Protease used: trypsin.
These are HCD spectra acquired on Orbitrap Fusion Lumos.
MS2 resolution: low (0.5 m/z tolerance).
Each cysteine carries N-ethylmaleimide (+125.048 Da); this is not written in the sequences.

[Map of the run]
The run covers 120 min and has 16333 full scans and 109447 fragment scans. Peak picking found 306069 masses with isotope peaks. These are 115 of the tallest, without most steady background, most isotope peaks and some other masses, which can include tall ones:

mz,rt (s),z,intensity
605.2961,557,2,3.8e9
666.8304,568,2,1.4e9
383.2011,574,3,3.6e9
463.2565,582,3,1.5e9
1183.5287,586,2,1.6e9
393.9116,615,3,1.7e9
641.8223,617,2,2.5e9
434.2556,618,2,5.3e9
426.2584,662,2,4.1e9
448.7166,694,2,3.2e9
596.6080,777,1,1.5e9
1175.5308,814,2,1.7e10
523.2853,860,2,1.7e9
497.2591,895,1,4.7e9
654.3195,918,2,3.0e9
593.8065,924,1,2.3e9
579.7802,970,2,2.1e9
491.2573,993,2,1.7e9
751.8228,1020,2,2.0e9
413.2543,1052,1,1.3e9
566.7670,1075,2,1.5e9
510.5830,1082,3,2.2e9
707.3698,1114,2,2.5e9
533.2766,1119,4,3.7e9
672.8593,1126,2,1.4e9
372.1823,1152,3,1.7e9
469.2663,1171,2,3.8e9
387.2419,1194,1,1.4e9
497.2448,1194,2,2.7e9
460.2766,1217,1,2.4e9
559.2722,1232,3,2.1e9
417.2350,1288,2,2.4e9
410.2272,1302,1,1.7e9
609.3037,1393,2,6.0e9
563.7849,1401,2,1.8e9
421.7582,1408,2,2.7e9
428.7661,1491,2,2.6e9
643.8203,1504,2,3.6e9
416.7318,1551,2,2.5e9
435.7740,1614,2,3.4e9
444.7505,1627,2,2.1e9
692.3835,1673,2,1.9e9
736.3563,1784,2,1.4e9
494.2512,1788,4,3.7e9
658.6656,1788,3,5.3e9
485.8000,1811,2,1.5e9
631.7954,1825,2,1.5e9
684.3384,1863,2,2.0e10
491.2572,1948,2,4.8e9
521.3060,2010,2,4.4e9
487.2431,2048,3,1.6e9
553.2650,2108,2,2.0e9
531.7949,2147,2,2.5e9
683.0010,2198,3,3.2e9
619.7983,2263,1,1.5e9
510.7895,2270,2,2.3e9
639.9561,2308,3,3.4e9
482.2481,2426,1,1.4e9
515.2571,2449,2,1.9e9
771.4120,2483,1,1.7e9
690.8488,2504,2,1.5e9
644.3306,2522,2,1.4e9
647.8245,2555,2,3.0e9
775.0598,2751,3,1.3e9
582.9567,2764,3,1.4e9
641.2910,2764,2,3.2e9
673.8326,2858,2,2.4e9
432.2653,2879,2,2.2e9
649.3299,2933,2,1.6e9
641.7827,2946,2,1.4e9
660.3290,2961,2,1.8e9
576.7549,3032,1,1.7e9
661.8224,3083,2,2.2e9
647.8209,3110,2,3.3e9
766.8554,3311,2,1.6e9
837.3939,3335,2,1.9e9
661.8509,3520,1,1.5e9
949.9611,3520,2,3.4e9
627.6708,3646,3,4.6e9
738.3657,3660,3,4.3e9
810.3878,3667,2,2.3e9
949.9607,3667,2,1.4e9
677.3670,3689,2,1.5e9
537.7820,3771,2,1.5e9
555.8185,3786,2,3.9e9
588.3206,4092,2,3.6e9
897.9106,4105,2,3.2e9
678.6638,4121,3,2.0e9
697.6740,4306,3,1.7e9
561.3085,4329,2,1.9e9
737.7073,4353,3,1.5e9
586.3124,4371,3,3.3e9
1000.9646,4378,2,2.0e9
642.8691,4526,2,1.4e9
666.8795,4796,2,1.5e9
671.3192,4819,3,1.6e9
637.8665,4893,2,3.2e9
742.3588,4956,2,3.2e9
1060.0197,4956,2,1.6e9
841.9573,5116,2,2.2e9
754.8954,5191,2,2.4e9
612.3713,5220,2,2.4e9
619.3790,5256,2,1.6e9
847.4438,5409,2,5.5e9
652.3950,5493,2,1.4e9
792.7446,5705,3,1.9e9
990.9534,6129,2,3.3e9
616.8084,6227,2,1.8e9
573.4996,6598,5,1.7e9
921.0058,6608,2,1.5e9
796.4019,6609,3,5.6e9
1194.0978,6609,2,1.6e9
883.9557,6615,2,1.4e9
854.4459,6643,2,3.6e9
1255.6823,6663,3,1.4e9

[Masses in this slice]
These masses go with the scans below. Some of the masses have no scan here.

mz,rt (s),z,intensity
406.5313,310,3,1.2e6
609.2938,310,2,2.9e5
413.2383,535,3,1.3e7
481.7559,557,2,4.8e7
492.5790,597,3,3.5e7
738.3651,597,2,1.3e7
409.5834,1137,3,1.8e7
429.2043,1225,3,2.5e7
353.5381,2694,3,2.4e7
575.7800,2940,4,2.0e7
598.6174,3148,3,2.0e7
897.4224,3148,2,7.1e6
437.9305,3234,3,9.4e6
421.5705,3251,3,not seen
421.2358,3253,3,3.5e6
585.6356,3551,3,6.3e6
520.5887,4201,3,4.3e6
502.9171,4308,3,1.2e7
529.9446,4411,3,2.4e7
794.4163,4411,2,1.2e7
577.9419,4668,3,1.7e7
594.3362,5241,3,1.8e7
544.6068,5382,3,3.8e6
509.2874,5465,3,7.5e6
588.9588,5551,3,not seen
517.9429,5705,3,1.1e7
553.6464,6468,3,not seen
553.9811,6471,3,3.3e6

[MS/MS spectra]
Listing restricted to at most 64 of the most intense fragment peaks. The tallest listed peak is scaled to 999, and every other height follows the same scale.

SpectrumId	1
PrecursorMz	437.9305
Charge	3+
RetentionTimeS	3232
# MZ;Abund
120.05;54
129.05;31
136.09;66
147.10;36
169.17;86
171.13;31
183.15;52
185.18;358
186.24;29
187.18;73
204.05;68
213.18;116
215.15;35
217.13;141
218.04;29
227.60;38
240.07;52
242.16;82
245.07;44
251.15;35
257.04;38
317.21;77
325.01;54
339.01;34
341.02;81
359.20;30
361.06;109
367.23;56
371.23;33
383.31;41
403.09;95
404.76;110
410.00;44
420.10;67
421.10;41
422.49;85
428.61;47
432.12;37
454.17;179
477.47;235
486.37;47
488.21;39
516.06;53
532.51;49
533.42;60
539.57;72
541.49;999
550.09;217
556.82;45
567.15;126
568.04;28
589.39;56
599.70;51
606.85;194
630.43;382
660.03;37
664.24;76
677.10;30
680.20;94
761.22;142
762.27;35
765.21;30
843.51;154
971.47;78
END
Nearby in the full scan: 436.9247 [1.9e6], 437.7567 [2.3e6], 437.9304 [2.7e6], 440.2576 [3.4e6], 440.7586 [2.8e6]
Proposed peptide: VLQQYLIHIGK (99%)
Explained peaks:
129.05	y1-H2O
136.09	Y immonium
147.10	y1
185.18	a2
204.05	y2
213.18	b2
317.21	y3
341.02	b3 or y6²⁺
422.49	y7²⁺
454.17	y4
486.37	y8²⁺
550.09	y9²⁺
567.15	y5
568.04	y5 M+1
606.85	y10²⁺
680.20	y6
843.51	y7
971.47	y8

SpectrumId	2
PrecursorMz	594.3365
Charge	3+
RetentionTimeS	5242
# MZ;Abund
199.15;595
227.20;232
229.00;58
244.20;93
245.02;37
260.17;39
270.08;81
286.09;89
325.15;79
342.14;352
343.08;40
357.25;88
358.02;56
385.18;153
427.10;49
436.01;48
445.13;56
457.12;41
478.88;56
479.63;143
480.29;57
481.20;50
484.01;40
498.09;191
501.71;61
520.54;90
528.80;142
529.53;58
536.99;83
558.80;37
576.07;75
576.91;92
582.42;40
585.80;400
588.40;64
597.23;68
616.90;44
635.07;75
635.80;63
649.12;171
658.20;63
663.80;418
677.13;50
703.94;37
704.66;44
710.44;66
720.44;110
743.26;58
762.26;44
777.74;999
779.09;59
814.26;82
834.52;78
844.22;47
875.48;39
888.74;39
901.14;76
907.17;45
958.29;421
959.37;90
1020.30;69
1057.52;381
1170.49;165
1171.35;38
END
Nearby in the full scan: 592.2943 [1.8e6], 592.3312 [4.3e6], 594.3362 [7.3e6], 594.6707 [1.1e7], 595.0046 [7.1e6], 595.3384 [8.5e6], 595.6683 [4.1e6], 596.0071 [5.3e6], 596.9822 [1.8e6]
Proposed peptide: LIDLGVIVGSGYHVNPK (99%)
Explained peaks:
199.15	a2
227.20	b2
244.20	y2
342.14	b3
457.12	y4
479.63	y9²⁺
520.54	y10-H2O²⁺ or y10-NH3²⁺
576.91	y11-H2O²⁺
585.80	y11²⁺
663.80	y13²⁺
720.44	y14²⁺
777.74	y15²⁺
814.26	y7
834.52	y16²⁺
958.29	y9
959.37	y9 M+1
1057.52	y10
1170.49	y11
1171.35	y11 M+1

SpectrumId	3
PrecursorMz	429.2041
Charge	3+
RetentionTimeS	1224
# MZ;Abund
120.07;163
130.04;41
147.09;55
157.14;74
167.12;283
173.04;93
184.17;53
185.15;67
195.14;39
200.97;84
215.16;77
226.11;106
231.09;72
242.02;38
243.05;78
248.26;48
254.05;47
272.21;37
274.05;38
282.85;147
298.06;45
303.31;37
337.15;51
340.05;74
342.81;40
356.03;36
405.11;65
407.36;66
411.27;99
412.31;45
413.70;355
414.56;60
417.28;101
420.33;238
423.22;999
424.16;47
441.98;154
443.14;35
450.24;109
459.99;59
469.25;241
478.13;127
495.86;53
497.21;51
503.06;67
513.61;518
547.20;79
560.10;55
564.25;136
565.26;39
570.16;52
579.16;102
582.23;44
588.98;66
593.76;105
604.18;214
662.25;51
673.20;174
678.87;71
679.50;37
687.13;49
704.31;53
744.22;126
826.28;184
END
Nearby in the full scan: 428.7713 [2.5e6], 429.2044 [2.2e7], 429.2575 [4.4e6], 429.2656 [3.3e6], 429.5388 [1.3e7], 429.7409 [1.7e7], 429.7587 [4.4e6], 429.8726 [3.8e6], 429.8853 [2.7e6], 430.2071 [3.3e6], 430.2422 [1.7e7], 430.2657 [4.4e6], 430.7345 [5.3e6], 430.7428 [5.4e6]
Proposed peptide: QMAEFDNFRK (99%)
Explained peaks:
120.07	F immonium
147.09	y1
242.02	b2-H2O
243.05	b2-NH3
282.85	y4²⁺
413.70	y6²⁺
423.22	parent-H2O³⁺
441.98	b4-H2O
450.24	y3
459.99	b4
469.25	y7-H2O²⁺
478.13	y7²⁺
513.61	y8²⁺
564.25	y4
565.26	y4 M+1
579.16	y9²⁺
826.28	y6

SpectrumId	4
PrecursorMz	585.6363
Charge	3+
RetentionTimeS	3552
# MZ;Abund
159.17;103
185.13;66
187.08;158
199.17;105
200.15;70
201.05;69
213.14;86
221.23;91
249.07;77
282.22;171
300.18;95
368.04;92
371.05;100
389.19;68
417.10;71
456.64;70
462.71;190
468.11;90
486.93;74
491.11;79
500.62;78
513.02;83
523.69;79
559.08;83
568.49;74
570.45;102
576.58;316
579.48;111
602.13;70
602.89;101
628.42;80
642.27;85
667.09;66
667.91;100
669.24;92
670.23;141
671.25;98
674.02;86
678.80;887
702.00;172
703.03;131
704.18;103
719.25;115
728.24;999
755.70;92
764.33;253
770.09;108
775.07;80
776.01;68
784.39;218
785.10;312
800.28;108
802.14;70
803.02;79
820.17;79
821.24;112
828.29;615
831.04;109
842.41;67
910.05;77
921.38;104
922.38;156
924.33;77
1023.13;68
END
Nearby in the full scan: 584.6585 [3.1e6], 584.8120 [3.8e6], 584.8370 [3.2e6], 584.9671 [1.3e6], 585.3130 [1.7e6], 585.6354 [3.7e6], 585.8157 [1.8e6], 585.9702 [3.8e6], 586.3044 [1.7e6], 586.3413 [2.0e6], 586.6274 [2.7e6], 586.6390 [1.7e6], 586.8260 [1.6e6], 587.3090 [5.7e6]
Proposed peptide: VSIVTDDLHTVDAVDR (99%)
Explained peaks:
159.17	a2
187.08	b2
282.22	b3-H2O
300.18	b3
389.19	y3
456.64	y8²⁺
628.42	y11²⁺
678.80	y12²⁺
728.24	y13²⁺
785.10	y14²⁺
828.29	y15²⁺

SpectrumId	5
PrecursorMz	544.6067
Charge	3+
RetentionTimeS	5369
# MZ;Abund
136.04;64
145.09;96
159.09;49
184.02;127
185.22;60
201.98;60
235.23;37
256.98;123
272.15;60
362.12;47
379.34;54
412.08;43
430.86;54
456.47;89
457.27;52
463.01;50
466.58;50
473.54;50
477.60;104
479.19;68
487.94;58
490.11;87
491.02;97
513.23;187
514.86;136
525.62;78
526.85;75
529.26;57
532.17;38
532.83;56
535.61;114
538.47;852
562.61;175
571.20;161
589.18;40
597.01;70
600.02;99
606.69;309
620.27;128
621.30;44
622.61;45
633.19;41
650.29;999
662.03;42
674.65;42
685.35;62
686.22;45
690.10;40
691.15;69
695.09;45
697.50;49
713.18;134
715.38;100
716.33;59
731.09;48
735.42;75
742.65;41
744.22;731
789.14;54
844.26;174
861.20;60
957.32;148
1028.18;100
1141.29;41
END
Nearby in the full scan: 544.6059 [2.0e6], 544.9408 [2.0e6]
Proposed peptide: GSGMSALALMLHQMGK (99%)
Explained peaks:
201.98	b3
477.60	y13³⁺
479.19	y8²⁺
491.02	b6
514.86	y9²⁺
538.47	parent-H2O³⁺
562.61	y10-NH3²⁺ or y10-H2O²⁺
571.20	y10²⁺
600.02	y5
606.69	y11²⁺
650.29	y12²⁺
713.18	y6
744.22	y14²⁺
844.26	y7
957.32	y8

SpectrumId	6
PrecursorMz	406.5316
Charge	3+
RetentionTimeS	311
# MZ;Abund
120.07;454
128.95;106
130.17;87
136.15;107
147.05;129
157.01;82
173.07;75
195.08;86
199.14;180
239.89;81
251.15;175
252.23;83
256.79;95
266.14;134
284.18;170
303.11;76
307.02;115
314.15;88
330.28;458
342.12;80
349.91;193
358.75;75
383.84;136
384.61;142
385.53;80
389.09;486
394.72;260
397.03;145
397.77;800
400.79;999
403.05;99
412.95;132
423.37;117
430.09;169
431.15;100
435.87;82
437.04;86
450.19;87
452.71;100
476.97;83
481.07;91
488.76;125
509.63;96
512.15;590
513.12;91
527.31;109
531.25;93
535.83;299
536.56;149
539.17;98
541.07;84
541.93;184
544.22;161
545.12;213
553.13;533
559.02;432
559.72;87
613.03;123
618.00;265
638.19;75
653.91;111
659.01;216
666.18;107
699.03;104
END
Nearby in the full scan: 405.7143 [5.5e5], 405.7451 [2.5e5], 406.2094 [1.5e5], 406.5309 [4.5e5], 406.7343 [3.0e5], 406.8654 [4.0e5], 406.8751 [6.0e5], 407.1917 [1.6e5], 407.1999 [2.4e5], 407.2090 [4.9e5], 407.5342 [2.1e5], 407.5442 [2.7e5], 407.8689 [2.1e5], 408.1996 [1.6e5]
Proposed peptide: KEDGEFDLHK (99%)
Explained peaks:
120.07	F immonium
147.05	y1
284.18	y2
330.28	y5²⁺
394.72	y6²⁺
397.03	y3
400.79	parent-H2O³⁺
423.37	y7²⁺
430.09	b4
512.15	y4
513.12	y4 M+1
545.12	y9²⁺
559.02	b5

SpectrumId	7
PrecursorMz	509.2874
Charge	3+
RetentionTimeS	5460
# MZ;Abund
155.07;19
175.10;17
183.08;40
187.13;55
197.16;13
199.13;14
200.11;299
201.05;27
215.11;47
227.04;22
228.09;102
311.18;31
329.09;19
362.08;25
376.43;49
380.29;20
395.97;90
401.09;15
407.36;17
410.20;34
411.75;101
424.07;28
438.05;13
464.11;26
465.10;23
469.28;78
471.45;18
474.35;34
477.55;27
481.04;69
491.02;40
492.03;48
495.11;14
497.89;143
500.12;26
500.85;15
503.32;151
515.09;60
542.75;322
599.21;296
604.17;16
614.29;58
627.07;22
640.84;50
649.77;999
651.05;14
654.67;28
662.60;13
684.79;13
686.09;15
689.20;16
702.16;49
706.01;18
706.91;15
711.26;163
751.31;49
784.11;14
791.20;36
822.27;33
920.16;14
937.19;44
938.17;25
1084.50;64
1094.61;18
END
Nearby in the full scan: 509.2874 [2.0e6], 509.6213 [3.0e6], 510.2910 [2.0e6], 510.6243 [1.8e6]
Proposed peptide: NLTLFDAHVNLLR (99%)
Explained peaks:
200.11	a2
228.09	b2
311.18	b3-H2O
376.43	y6²⁺
411.75	y7²⁺
424.07	b4-H2O
469.28	y8²⁺
503.32	parent-H2O³⁺
515.09	y4
542.75	y9²⁺
599.21	y10²⁺
614.29	y5
649.77	y11²⁺
751.31	y6
822.27	y7
1084.50	y9

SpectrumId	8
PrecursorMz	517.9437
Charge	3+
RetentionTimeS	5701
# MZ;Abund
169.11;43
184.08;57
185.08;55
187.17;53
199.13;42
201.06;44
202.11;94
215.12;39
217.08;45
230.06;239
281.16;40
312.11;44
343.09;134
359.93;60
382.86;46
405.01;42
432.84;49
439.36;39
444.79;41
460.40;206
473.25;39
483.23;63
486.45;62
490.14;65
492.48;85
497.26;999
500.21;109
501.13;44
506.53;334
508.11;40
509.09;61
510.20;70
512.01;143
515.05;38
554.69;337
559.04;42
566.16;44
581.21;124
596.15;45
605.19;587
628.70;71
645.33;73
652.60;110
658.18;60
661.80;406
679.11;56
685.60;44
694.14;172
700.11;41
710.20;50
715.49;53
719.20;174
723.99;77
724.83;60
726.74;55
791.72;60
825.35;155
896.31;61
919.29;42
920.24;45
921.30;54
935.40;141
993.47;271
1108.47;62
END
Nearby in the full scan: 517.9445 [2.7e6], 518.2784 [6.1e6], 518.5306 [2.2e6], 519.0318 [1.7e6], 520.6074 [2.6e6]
Proposed peptide: NDLTDPAMLAHLLK (99%)
Explained peaks:
230.06	b2
343.09	b3
497.26	y9²⁺
510.20	y4
512.01	parent-H2O³⁺
554.69	y10²⁺
559.04	b5
581.21	y5
605.19	y11²⁺
661.80	y12²⁺
694.14	b13-H2O²⁺ or y6
719.20	y13²⁺
825.35	y7
993.47	y9
1108.47	y10

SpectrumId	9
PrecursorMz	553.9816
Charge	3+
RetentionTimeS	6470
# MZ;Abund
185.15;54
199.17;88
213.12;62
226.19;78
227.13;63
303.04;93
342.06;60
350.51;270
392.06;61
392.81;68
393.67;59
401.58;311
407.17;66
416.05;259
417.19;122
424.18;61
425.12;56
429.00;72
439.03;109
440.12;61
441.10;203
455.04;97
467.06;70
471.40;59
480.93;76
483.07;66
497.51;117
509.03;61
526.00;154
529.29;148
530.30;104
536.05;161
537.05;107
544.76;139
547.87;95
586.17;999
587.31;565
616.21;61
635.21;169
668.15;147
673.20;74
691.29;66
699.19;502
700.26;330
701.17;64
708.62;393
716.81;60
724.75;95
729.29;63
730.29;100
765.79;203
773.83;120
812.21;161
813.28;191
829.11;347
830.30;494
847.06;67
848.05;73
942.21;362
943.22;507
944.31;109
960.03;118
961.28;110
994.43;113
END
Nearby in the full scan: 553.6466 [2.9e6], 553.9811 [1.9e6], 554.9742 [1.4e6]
Proposed peptide: ENFYHGVLIGILGVK with an M+1 precursor (50%) or ENFYHGVLLGILGVK with an M+1 precursor (50%)
Explained peaks (first sequence):
303.04	y3
350.51	y7²⁺
416.05	y4
424.18	b7²⁺
526.00	a4
529.29	y5
536.05	b4-H2O
586.17	y6
635.21	y12²⁺
699.19	y7
708.62	y13²⁺
765.79	y14²⁺
812.21	y8
847.06	b7

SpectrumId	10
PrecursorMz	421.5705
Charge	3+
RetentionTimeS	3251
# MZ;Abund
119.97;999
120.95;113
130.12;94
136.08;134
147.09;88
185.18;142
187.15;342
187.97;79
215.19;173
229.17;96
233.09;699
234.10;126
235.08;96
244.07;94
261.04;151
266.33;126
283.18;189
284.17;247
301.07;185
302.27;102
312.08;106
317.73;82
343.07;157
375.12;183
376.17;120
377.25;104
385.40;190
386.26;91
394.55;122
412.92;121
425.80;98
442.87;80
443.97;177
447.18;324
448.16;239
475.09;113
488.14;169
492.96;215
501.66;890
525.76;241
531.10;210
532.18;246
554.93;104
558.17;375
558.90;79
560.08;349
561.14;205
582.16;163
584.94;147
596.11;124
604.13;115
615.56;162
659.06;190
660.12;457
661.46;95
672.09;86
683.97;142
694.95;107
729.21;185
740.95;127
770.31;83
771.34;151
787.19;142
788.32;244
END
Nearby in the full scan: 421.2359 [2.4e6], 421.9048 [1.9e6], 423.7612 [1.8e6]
Proposed peptide: FIDVQVIYHK with an M+1 precursor (99%)
Explained peaks:
119.97	F immonium
136.08	Y immonium
147.09	y1
233.09	a2
261.04	b2
284.17	y2
443.97	y7²⁺
447.18	y3
475.09	b4
501.66	y8²⁺
558.17	b9²⁺ or y9²⁺
560.08	y4
787.19	y6

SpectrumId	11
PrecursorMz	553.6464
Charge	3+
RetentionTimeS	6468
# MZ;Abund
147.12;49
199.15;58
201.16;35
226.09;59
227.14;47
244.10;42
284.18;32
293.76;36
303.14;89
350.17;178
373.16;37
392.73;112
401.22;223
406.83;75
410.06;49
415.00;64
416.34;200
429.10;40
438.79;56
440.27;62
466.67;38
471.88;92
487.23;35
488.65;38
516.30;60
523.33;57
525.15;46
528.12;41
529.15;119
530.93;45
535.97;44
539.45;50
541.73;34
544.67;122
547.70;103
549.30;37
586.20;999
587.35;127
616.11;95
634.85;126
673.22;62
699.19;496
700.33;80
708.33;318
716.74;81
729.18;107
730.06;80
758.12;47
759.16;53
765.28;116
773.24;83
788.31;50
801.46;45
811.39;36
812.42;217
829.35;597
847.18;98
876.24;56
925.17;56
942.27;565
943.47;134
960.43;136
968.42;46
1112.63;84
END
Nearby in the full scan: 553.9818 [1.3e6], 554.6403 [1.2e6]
Proposed peptide: ENFYHGVLIGILGVK (75%) or ENFYHGVLLGILGVK (25%)
Explained peaks (first sequence):
147.12	y1
244.10	b2
303.14	y3
350.17	y7²⁺
406.83	y8²⁺
416.34	y4
529.15	y5
535.97	b4-H2O
547.70	parent-H2O³⁺
586.20	y6
587.35	y6 M+1
634.85	y12²⁺
673.22	b5-H2O
699.19	y7
700.33	y7 M+1
708.33	y13²⁺
765.28	y14²⁺
812.42	y8
847.18	b7
942.27	b8-H2O
960.43	b8
968.42	y10

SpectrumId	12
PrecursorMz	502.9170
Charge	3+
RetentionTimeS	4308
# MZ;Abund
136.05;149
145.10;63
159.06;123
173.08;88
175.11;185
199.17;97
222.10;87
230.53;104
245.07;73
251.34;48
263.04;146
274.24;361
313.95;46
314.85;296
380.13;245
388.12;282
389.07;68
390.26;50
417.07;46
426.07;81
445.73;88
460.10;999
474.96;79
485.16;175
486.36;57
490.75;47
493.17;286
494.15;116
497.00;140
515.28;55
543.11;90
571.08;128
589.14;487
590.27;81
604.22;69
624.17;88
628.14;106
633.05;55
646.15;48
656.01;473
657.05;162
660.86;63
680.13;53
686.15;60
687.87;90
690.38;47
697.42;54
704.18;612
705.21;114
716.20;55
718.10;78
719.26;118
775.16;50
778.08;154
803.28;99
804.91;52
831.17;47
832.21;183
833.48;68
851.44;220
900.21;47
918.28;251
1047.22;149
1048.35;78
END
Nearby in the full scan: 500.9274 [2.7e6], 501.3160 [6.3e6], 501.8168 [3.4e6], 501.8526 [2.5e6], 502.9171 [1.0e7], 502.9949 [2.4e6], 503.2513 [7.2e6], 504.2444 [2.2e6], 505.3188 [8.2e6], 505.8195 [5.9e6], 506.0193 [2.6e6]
Proposed peptide: IEHLYFDEWVR (99%)
Explained peaks:
136.05	Y immonium
159.06	W immonium
175.11	y1
230.53	y3²⁺
274.24	y2
380.13	b3
417.07	y6-H2O²⁺
426.07	y6²⁺
460.10	y3
493.17	b4
494.15	b4 M+1
497.00	parent-H2O³⁺
515.28	b8-H2O²⁺
571.08	y4-H2O
589.14	y4
590.27	y4 M+1
656.01	b5
657.05	b5 M+1
686.15	y5-H2O
697.42	y10²⁺
704.18	y5
705.21	y5 M+1
803.28	b6
851.44	y6
900.21	b7-H2O
918.28	b7
1047.22	b8
1048.35	b8 M+1

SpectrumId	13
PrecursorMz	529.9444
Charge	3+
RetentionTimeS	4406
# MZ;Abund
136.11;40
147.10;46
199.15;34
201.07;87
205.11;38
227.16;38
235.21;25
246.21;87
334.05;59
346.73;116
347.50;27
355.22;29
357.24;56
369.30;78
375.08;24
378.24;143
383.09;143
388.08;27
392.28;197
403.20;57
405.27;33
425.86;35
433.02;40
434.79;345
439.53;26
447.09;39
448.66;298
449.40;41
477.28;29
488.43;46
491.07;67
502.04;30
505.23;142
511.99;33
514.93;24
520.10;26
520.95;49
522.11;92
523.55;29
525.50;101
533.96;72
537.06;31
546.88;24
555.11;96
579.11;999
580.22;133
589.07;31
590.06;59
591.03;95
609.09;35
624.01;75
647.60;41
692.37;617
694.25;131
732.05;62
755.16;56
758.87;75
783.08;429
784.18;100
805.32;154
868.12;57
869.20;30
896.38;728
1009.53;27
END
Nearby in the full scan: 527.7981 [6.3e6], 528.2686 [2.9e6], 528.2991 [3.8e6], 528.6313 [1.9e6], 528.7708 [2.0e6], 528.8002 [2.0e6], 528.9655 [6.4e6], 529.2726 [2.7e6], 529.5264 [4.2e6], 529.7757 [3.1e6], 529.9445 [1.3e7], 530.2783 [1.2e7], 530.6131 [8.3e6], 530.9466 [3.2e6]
Proposed peptide: AERPTCLLGFEVK (99%)
Explained peaks:
147.10	y1
201.07	b2
246.21	y2
346.73	y6²⁺
375.08	y3
383.09	b6-H2O²⁺
392.28	b6²⁺
403.20	y7²⁺
448.66	b7²⁺
505.23	b8²⁺
522.11	y4
555.11	b5
579.11	y5
580.22	y5 M+1
692.37	y6
694.25	y11²⁺
758.87	y12²⁺
783.08	b6
784.18	b6 M+1
805.32	y7
896.38	b7
1009.53	b8

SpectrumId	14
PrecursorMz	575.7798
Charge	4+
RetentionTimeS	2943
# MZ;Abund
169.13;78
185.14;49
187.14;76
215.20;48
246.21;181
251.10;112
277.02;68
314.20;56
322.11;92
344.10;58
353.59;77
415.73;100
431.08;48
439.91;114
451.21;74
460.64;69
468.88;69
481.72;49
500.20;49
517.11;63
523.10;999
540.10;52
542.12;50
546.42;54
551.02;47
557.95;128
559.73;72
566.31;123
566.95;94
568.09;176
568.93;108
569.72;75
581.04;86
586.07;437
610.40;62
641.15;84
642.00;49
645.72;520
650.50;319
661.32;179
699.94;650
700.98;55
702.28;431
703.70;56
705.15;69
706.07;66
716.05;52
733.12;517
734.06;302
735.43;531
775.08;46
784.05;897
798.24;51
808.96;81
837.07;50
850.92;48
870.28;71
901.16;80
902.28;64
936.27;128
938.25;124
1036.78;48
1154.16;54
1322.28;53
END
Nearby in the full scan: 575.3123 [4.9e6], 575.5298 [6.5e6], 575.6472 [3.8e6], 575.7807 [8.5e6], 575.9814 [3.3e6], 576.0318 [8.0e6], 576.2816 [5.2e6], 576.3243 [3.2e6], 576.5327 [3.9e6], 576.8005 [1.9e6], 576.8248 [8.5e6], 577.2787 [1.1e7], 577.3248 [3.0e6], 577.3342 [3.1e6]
Proposed peptide: LHATYFPAVEDGEHGNISDVK with an M+1 precursor (99%)
Explained peaks:
246.21	y2
251.10	b2
322.11	b3
344.10	y3-NH3
415.73	b7²⁺
431.08	y4-NH3
451.21	b8²⁺
523.10	y15³⁺
568.09	b5-H2O
586.07	y11²⁺ or b5
641.15	y12-H2O²⁺ or b18-H2O³⁺
650.50	y12²⁺
699.94	y13²⁺
716.05	b13²⁺
733.12	b6
734.06	b6 M+1
735.43	y14²⁺
784.05	y15²⁺
901.16	b8

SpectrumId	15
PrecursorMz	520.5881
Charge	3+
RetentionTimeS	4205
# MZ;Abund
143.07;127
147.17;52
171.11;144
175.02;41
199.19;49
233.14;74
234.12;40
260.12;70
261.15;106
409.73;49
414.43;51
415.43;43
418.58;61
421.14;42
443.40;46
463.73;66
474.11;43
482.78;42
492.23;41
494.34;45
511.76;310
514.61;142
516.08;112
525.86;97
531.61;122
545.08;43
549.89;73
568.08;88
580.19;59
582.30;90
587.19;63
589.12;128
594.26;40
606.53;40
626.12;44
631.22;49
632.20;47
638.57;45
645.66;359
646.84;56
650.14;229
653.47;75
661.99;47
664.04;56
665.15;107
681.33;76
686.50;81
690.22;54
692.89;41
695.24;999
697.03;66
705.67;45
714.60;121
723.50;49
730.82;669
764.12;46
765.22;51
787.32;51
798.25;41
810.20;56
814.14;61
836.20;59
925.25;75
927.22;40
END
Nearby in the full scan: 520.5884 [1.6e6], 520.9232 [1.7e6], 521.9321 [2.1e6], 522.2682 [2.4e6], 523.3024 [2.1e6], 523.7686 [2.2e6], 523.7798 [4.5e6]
Proposed peptide: VAVLDHDIEFMDR (99%)
Explained peaks:
143.07	a2
171.11	b2
175.02	y1
421.14	y3
514.61	parent-H2O³⁺
531.61	y8²⁺
568.08	y4
589.12	y9²⁺
645.66	y10²⁺
695.24	y11²⁺
730.82	y12²⁺
810.20	y6
925.25	y7

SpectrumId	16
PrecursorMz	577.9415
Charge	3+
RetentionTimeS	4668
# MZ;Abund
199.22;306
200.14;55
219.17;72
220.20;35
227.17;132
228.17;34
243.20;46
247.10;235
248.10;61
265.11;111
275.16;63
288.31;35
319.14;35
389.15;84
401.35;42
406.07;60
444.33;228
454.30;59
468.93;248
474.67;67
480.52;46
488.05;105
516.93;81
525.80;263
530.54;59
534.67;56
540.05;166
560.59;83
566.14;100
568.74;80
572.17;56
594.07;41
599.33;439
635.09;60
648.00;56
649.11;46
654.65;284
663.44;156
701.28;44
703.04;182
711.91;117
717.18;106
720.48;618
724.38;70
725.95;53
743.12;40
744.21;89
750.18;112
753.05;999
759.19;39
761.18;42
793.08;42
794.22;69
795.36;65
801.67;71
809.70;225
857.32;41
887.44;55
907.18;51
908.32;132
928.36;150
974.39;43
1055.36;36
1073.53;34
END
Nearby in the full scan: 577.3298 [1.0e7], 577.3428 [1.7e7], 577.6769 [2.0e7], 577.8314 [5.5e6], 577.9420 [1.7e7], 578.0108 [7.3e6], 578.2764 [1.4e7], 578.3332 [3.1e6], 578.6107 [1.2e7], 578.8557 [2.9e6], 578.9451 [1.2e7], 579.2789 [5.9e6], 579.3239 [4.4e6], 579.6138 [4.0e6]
Proposed peptide: EYNQFYHDFSILR (99%)
Explained peaks:
265.11	a2
275.16	b2-H2O
288.31	y2
389.15	b3-H2O
401.35	y3
444.33	y7²⁺
516.93	y8-H2O²⁺
525.80	y8²⁺
599.33	y9²⁺
663.44	y10²⁺
720.48	y11²⁺
750.18	y6
887.44	y7

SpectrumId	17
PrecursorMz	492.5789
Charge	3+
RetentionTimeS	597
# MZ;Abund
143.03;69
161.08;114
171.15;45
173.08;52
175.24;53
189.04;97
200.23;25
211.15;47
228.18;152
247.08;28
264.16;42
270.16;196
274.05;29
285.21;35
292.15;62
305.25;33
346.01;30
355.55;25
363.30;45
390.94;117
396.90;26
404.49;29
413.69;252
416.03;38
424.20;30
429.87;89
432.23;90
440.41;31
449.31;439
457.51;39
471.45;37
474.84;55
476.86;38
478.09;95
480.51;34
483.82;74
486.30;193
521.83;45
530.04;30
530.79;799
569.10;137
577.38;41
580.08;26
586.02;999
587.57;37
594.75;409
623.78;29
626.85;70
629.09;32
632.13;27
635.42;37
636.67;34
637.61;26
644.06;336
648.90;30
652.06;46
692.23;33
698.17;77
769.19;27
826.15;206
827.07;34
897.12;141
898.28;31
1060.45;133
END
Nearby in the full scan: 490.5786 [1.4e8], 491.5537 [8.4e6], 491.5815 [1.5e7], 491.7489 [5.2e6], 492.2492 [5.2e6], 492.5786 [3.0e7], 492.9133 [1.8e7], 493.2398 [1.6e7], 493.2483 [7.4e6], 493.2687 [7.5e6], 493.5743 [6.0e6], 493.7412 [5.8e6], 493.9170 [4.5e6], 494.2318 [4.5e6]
Proposed peptide: STVQYAGAEHSAVR (99%)
Explained peaks:
161.08	a2
189.04	b2
270.16	y8-H2O³⁺ or b3-H2O
274.05	y2
390.94	y11-H2O³⁺
413.69	y8²⁺
416.03	b4
429.87	y12³⁺
432.23	y4
449.31	y9²⁺
530.79	y10²⁺
569.10	y5
586.02	y11-H2O²⁺ or y11-NH3²⁺
594.75	y11²⁺
632.13	b6-H2O
644.06	y12²⁺
698.17	y6
769.19	y7
826.15	y8
827.07	y8 M+1
897.12	y9
898.28	y9 M+1
1060.45	y10

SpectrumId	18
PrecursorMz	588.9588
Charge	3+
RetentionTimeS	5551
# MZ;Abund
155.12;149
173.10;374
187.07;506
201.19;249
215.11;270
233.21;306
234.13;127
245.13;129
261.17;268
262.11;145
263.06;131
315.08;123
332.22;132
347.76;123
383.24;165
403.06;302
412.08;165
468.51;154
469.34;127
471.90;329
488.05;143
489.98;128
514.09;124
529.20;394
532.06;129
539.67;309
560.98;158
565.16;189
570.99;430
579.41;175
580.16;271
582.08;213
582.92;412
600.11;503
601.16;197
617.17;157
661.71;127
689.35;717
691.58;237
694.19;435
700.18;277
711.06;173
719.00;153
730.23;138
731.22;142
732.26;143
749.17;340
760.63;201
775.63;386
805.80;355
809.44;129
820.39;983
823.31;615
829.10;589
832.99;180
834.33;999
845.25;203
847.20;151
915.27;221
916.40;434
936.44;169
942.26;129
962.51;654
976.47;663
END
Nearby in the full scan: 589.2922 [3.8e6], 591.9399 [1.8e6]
Proposed peptide: PGIDMWEIEEYVRK (99%)
Explained peaks:
155.12	b2
347.76	y5²⁺
383.24	b4
468.51	y7²⁺
471.90	b8²⁺
514.09	b5
565.16	y4
582.92	parent-H2O³⁺
691.58	y10²⁺
694.19	y5
700.18	b6
749.17	y11²⁺
805.80	y12²⁺
823.31	y6
829.10	b7
834.33	y13²⁺
936.44	y7
942.26	b8

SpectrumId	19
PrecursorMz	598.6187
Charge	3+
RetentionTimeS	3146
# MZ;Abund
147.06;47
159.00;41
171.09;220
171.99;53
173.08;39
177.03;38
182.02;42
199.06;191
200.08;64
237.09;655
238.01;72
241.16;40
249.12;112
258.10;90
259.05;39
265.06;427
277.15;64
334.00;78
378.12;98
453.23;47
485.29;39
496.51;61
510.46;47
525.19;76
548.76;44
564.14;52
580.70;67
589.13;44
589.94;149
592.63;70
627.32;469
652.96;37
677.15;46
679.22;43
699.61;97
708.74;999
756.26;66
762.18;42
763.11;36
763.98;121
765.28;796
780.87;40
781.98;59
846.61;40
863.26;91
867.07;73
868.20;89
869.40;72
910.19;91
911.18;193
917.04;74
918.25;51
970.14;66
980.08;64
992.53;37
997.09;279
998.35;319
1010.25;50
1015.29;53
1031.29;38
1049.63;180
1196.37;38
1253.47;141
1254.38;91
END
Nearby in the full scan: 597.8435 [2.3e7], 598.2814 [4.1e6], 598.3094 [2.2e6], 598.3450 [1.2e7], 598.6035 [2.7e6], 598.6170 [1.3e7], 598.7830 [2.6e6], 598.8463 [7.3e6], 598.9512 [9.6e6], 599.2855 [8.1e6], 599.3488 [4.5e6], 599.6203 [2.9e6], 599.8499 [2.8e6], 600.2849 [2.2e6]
Proposed peptide: TYIYGFGETEHTTFK (99%)
Explained peaks:
147.06	y1
237.09	a2
249.12	y4²⁺
265.06	b2
277.15	y2-NH3
378.12	b3
525.19	y9²⁺
589.94	y10-H2O²⁺
627.32	y11²⁺
708.74	y12²⁺
762.18	y6
765.28	y13²⁺
863.26	y7
992.53	y8
1196.37	y10
1253.47	y11
1254.38	y11 M+1

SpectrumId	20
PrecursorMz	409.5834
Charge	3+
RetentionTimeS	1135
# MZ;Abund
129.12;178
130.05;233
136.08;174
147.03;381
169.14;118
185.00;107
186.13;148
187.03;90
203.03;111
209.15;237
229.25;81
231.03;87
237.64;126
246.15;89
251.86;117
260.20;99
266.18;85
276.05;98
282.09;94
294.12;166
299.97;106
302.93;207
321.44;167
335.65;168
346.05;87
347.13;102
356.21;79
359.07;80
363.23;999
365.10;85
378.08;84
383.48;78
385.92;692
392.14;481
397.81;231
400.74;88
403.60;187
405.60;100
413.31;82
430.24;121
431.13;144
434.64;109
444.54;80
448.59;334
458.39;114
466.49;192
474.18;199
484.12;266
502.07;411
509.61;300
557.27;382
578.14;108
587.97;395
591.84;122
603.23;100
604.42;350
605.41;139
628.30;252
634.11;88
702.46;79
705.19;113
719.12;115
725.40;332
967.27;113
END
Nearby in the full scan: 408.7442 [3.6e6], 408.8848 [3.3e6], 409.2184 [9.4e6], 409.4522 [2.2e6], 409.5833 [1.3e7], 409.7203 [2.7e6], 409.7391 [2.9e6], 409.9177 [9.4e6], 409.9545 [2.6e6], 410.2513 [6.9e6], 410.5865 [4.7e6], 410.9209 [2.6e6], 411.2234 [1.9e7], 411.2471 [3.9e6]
Proposed peptide: AHGVHPALIALK (99%)
Explained peaks:
147.03	y1
209.15	b2
260.20	y2
266.18	b3
299.97	b6²⁺
321.44	y9³⁺
335.65	b7²⁺
347.13	b4-H2O
363.23	y7²⁺
365.10	b4
385.92	y11³⁺
392.14	b8²⁺
403.60	parent-H2O³⁺
448.59	b9²⁺
474.18	a5
484.12	b5-H2O or b10²⁺
502.07	b5
509.61	y10²⁺
557.27	y5
628.30	y6
725.40	y7

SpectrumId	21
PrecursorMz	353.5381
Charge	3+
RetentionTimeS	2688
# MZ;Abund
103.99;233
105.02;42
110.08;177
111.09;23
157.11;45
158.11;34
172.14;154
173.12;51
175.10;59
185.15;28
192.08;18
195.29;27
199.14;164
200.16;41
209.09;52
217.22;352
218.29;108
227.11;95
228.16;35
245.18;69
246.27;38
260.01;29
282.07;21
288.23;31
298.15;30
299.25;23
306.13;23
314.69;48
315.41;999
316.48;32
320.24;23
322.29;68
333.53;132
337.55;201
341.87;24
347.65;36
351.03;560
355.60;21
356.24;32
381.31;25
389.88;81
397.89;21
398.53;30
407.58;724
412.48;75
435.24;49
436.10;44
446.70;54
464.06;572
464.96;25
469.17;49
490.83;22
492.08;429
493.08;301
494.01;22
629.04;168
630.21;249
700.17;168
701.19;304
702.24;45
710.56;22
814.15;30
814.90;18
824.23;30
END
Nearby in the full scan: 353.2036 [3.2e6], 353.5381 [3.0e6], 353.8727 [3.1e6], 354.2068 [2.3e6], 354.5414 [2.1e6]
Proposed peptide: MLLAHGFLR with an M+1 precursor (90%)
Explained peaks:
103.99	M immonium
110.08	H immonium
227.11	b2-H2O
315.41	y5²⁺
351.03	y6²⁺
407.58	y7²⁺
435.24	y3
464.06	y8²⁺
492.08	y4
629.04	y5
700.17	y6

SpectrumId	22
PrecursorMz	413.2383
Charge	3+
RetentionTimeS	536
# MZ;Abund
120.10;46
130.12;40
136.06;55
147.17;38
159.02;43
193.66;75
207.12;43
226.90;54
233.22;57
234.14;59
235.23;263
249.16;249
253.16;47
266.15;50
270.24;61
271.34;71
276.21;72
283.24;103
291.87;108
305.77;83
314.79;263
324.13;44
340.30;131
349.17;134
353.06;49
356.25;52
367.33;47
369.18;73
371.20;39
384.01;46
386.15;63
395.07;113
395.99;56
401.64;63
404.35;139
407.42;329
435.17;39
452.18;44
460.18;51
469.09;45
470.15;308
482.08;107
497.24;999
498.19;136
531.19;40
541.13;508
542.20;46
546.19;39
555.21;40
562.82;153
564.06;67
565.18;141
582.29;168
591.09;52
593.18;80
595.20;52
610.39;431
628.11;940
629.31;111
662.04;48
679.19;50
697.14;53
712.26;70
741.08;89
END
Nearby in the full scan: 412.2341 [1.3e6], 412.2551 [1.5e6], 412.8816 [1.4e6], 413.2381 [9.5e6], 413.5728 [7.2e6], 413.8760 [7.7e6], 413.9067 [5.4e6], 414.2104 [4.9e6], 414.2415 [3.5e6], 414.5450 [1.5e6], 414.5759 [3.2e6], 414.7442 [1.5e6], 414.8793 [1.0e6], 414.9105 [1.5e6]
Proposed peptide: IRVQLSAGHEK (60%) or IRVQISAGHEK (35%)
Explained peaks (first sequence):
249.16	b4²⁺
270.24	b2
305.77	b5²⁺ or y6-H2O²⁺
314.79	y6²⁺
340.30	b6-H2O²⁺
349.17	b6²⁺
369.18	b3
371.20	y7²⁺
395.07	y3-H2O
404.35	b8-H2O²⁺
407.42	parent-H2O³⁺
435.17	y8²⁺
470.15	y4
482.08	b9²⁺
497.24	b4
498.19	b4 M+1
541.13	y5
542.20	y5 M+1
562.82	y10²⁺
610.39	b5
628.11	y6
741.08	y7

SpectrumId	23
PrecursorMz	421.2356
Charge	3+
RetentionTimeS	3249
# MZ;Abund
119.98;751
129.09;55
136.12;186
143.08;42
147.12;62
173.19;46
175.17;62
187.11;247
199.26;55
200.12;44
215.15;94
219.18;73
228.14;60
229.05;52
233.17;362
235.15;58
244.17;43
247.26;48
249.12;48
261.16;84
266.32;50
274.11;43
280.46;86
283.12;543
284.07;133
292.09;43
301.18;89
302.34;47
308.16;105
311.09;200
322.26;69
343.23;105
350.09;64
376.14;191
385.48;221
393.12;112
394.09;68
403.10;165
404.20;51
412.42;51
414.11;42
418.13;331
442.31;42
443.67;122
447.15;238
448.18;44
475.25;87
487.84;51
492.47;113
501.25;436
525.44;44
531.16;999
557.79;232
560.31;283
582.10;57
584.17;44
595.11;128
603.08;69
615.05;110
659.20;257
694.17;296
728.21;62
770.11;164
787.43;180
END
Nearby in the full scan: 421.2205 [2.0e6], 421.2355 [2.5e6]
Proposed peptide: FIDVQVIYHK (99%)
Explained peaks:
119.98	F immonium
129.09	y1-H2O
136.12	Y immonium
147.12	y1
233.17	a2
261.16	b2
284.07	y2
376.14	b3
443.67	y7²⁺
447.15	y3
448.18	y3 M+1
475.25	b4
501.25	y8²⁺
557.79	y9²⁺
560.31	y4
659.20	y5
787.43	y6

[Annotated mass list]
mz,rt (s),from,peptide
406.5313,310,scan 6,KEDGEFDLHK
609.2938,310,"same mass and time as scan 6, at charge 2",KEDGEFDLHK
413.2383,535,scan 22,IRVQLSAGHEK (I or L uncertain)
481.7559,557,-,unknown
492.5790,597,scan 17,STVQYAGAEHSAVR
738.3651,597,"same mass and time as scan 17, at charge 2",STVQYAGAEHSAVR
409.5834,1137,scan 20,AHGVHPALIALK
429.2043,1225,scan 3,QMAEFDNFRK
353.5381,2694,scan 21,MLLAHGFLR with an M+1 precursor
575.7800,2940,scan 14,LHATYFPAVEDGEHGNISDVK with an M+1 precursor
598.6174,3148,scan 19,TYIYGFGETEHTTFK
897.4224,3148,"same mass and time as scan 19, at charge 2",TYIYGFGETEHTTFK
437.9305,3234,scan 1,VLQQYLIHIGK
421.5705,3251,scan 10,FIDVQVIYHK with an M+1 precursor
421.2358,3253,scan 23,FIDVQVIYHK
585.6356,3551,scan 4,VSIVTDDLHTVDAVDR
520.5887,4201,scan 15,VAVLDHDIEFMDR
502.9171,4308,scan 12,IEHLYFDEWVR
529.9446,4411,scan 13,AERPTCLLGFEVK
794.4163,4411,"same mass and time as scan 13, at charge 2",AERPTCLLGFEVK
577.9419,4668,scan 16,EYNQFYHDFSILR
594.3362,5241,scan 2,LIDLGVIVGSGYHVNPK
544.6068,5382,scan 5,GSGMSALALMLHQMGK
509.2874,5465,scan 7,NLTLFDAHVNLLR
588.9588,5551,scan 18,PGIDMWEIEEYVRK
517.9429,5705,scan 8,NDLTDPAMLAHLLK
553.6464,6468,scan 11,ENFYHGVLIGILGVK (I or L uncertain)
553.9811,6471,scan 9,ENFYHGVLIGILGVK with an M+1 precursor (I or L uncertain)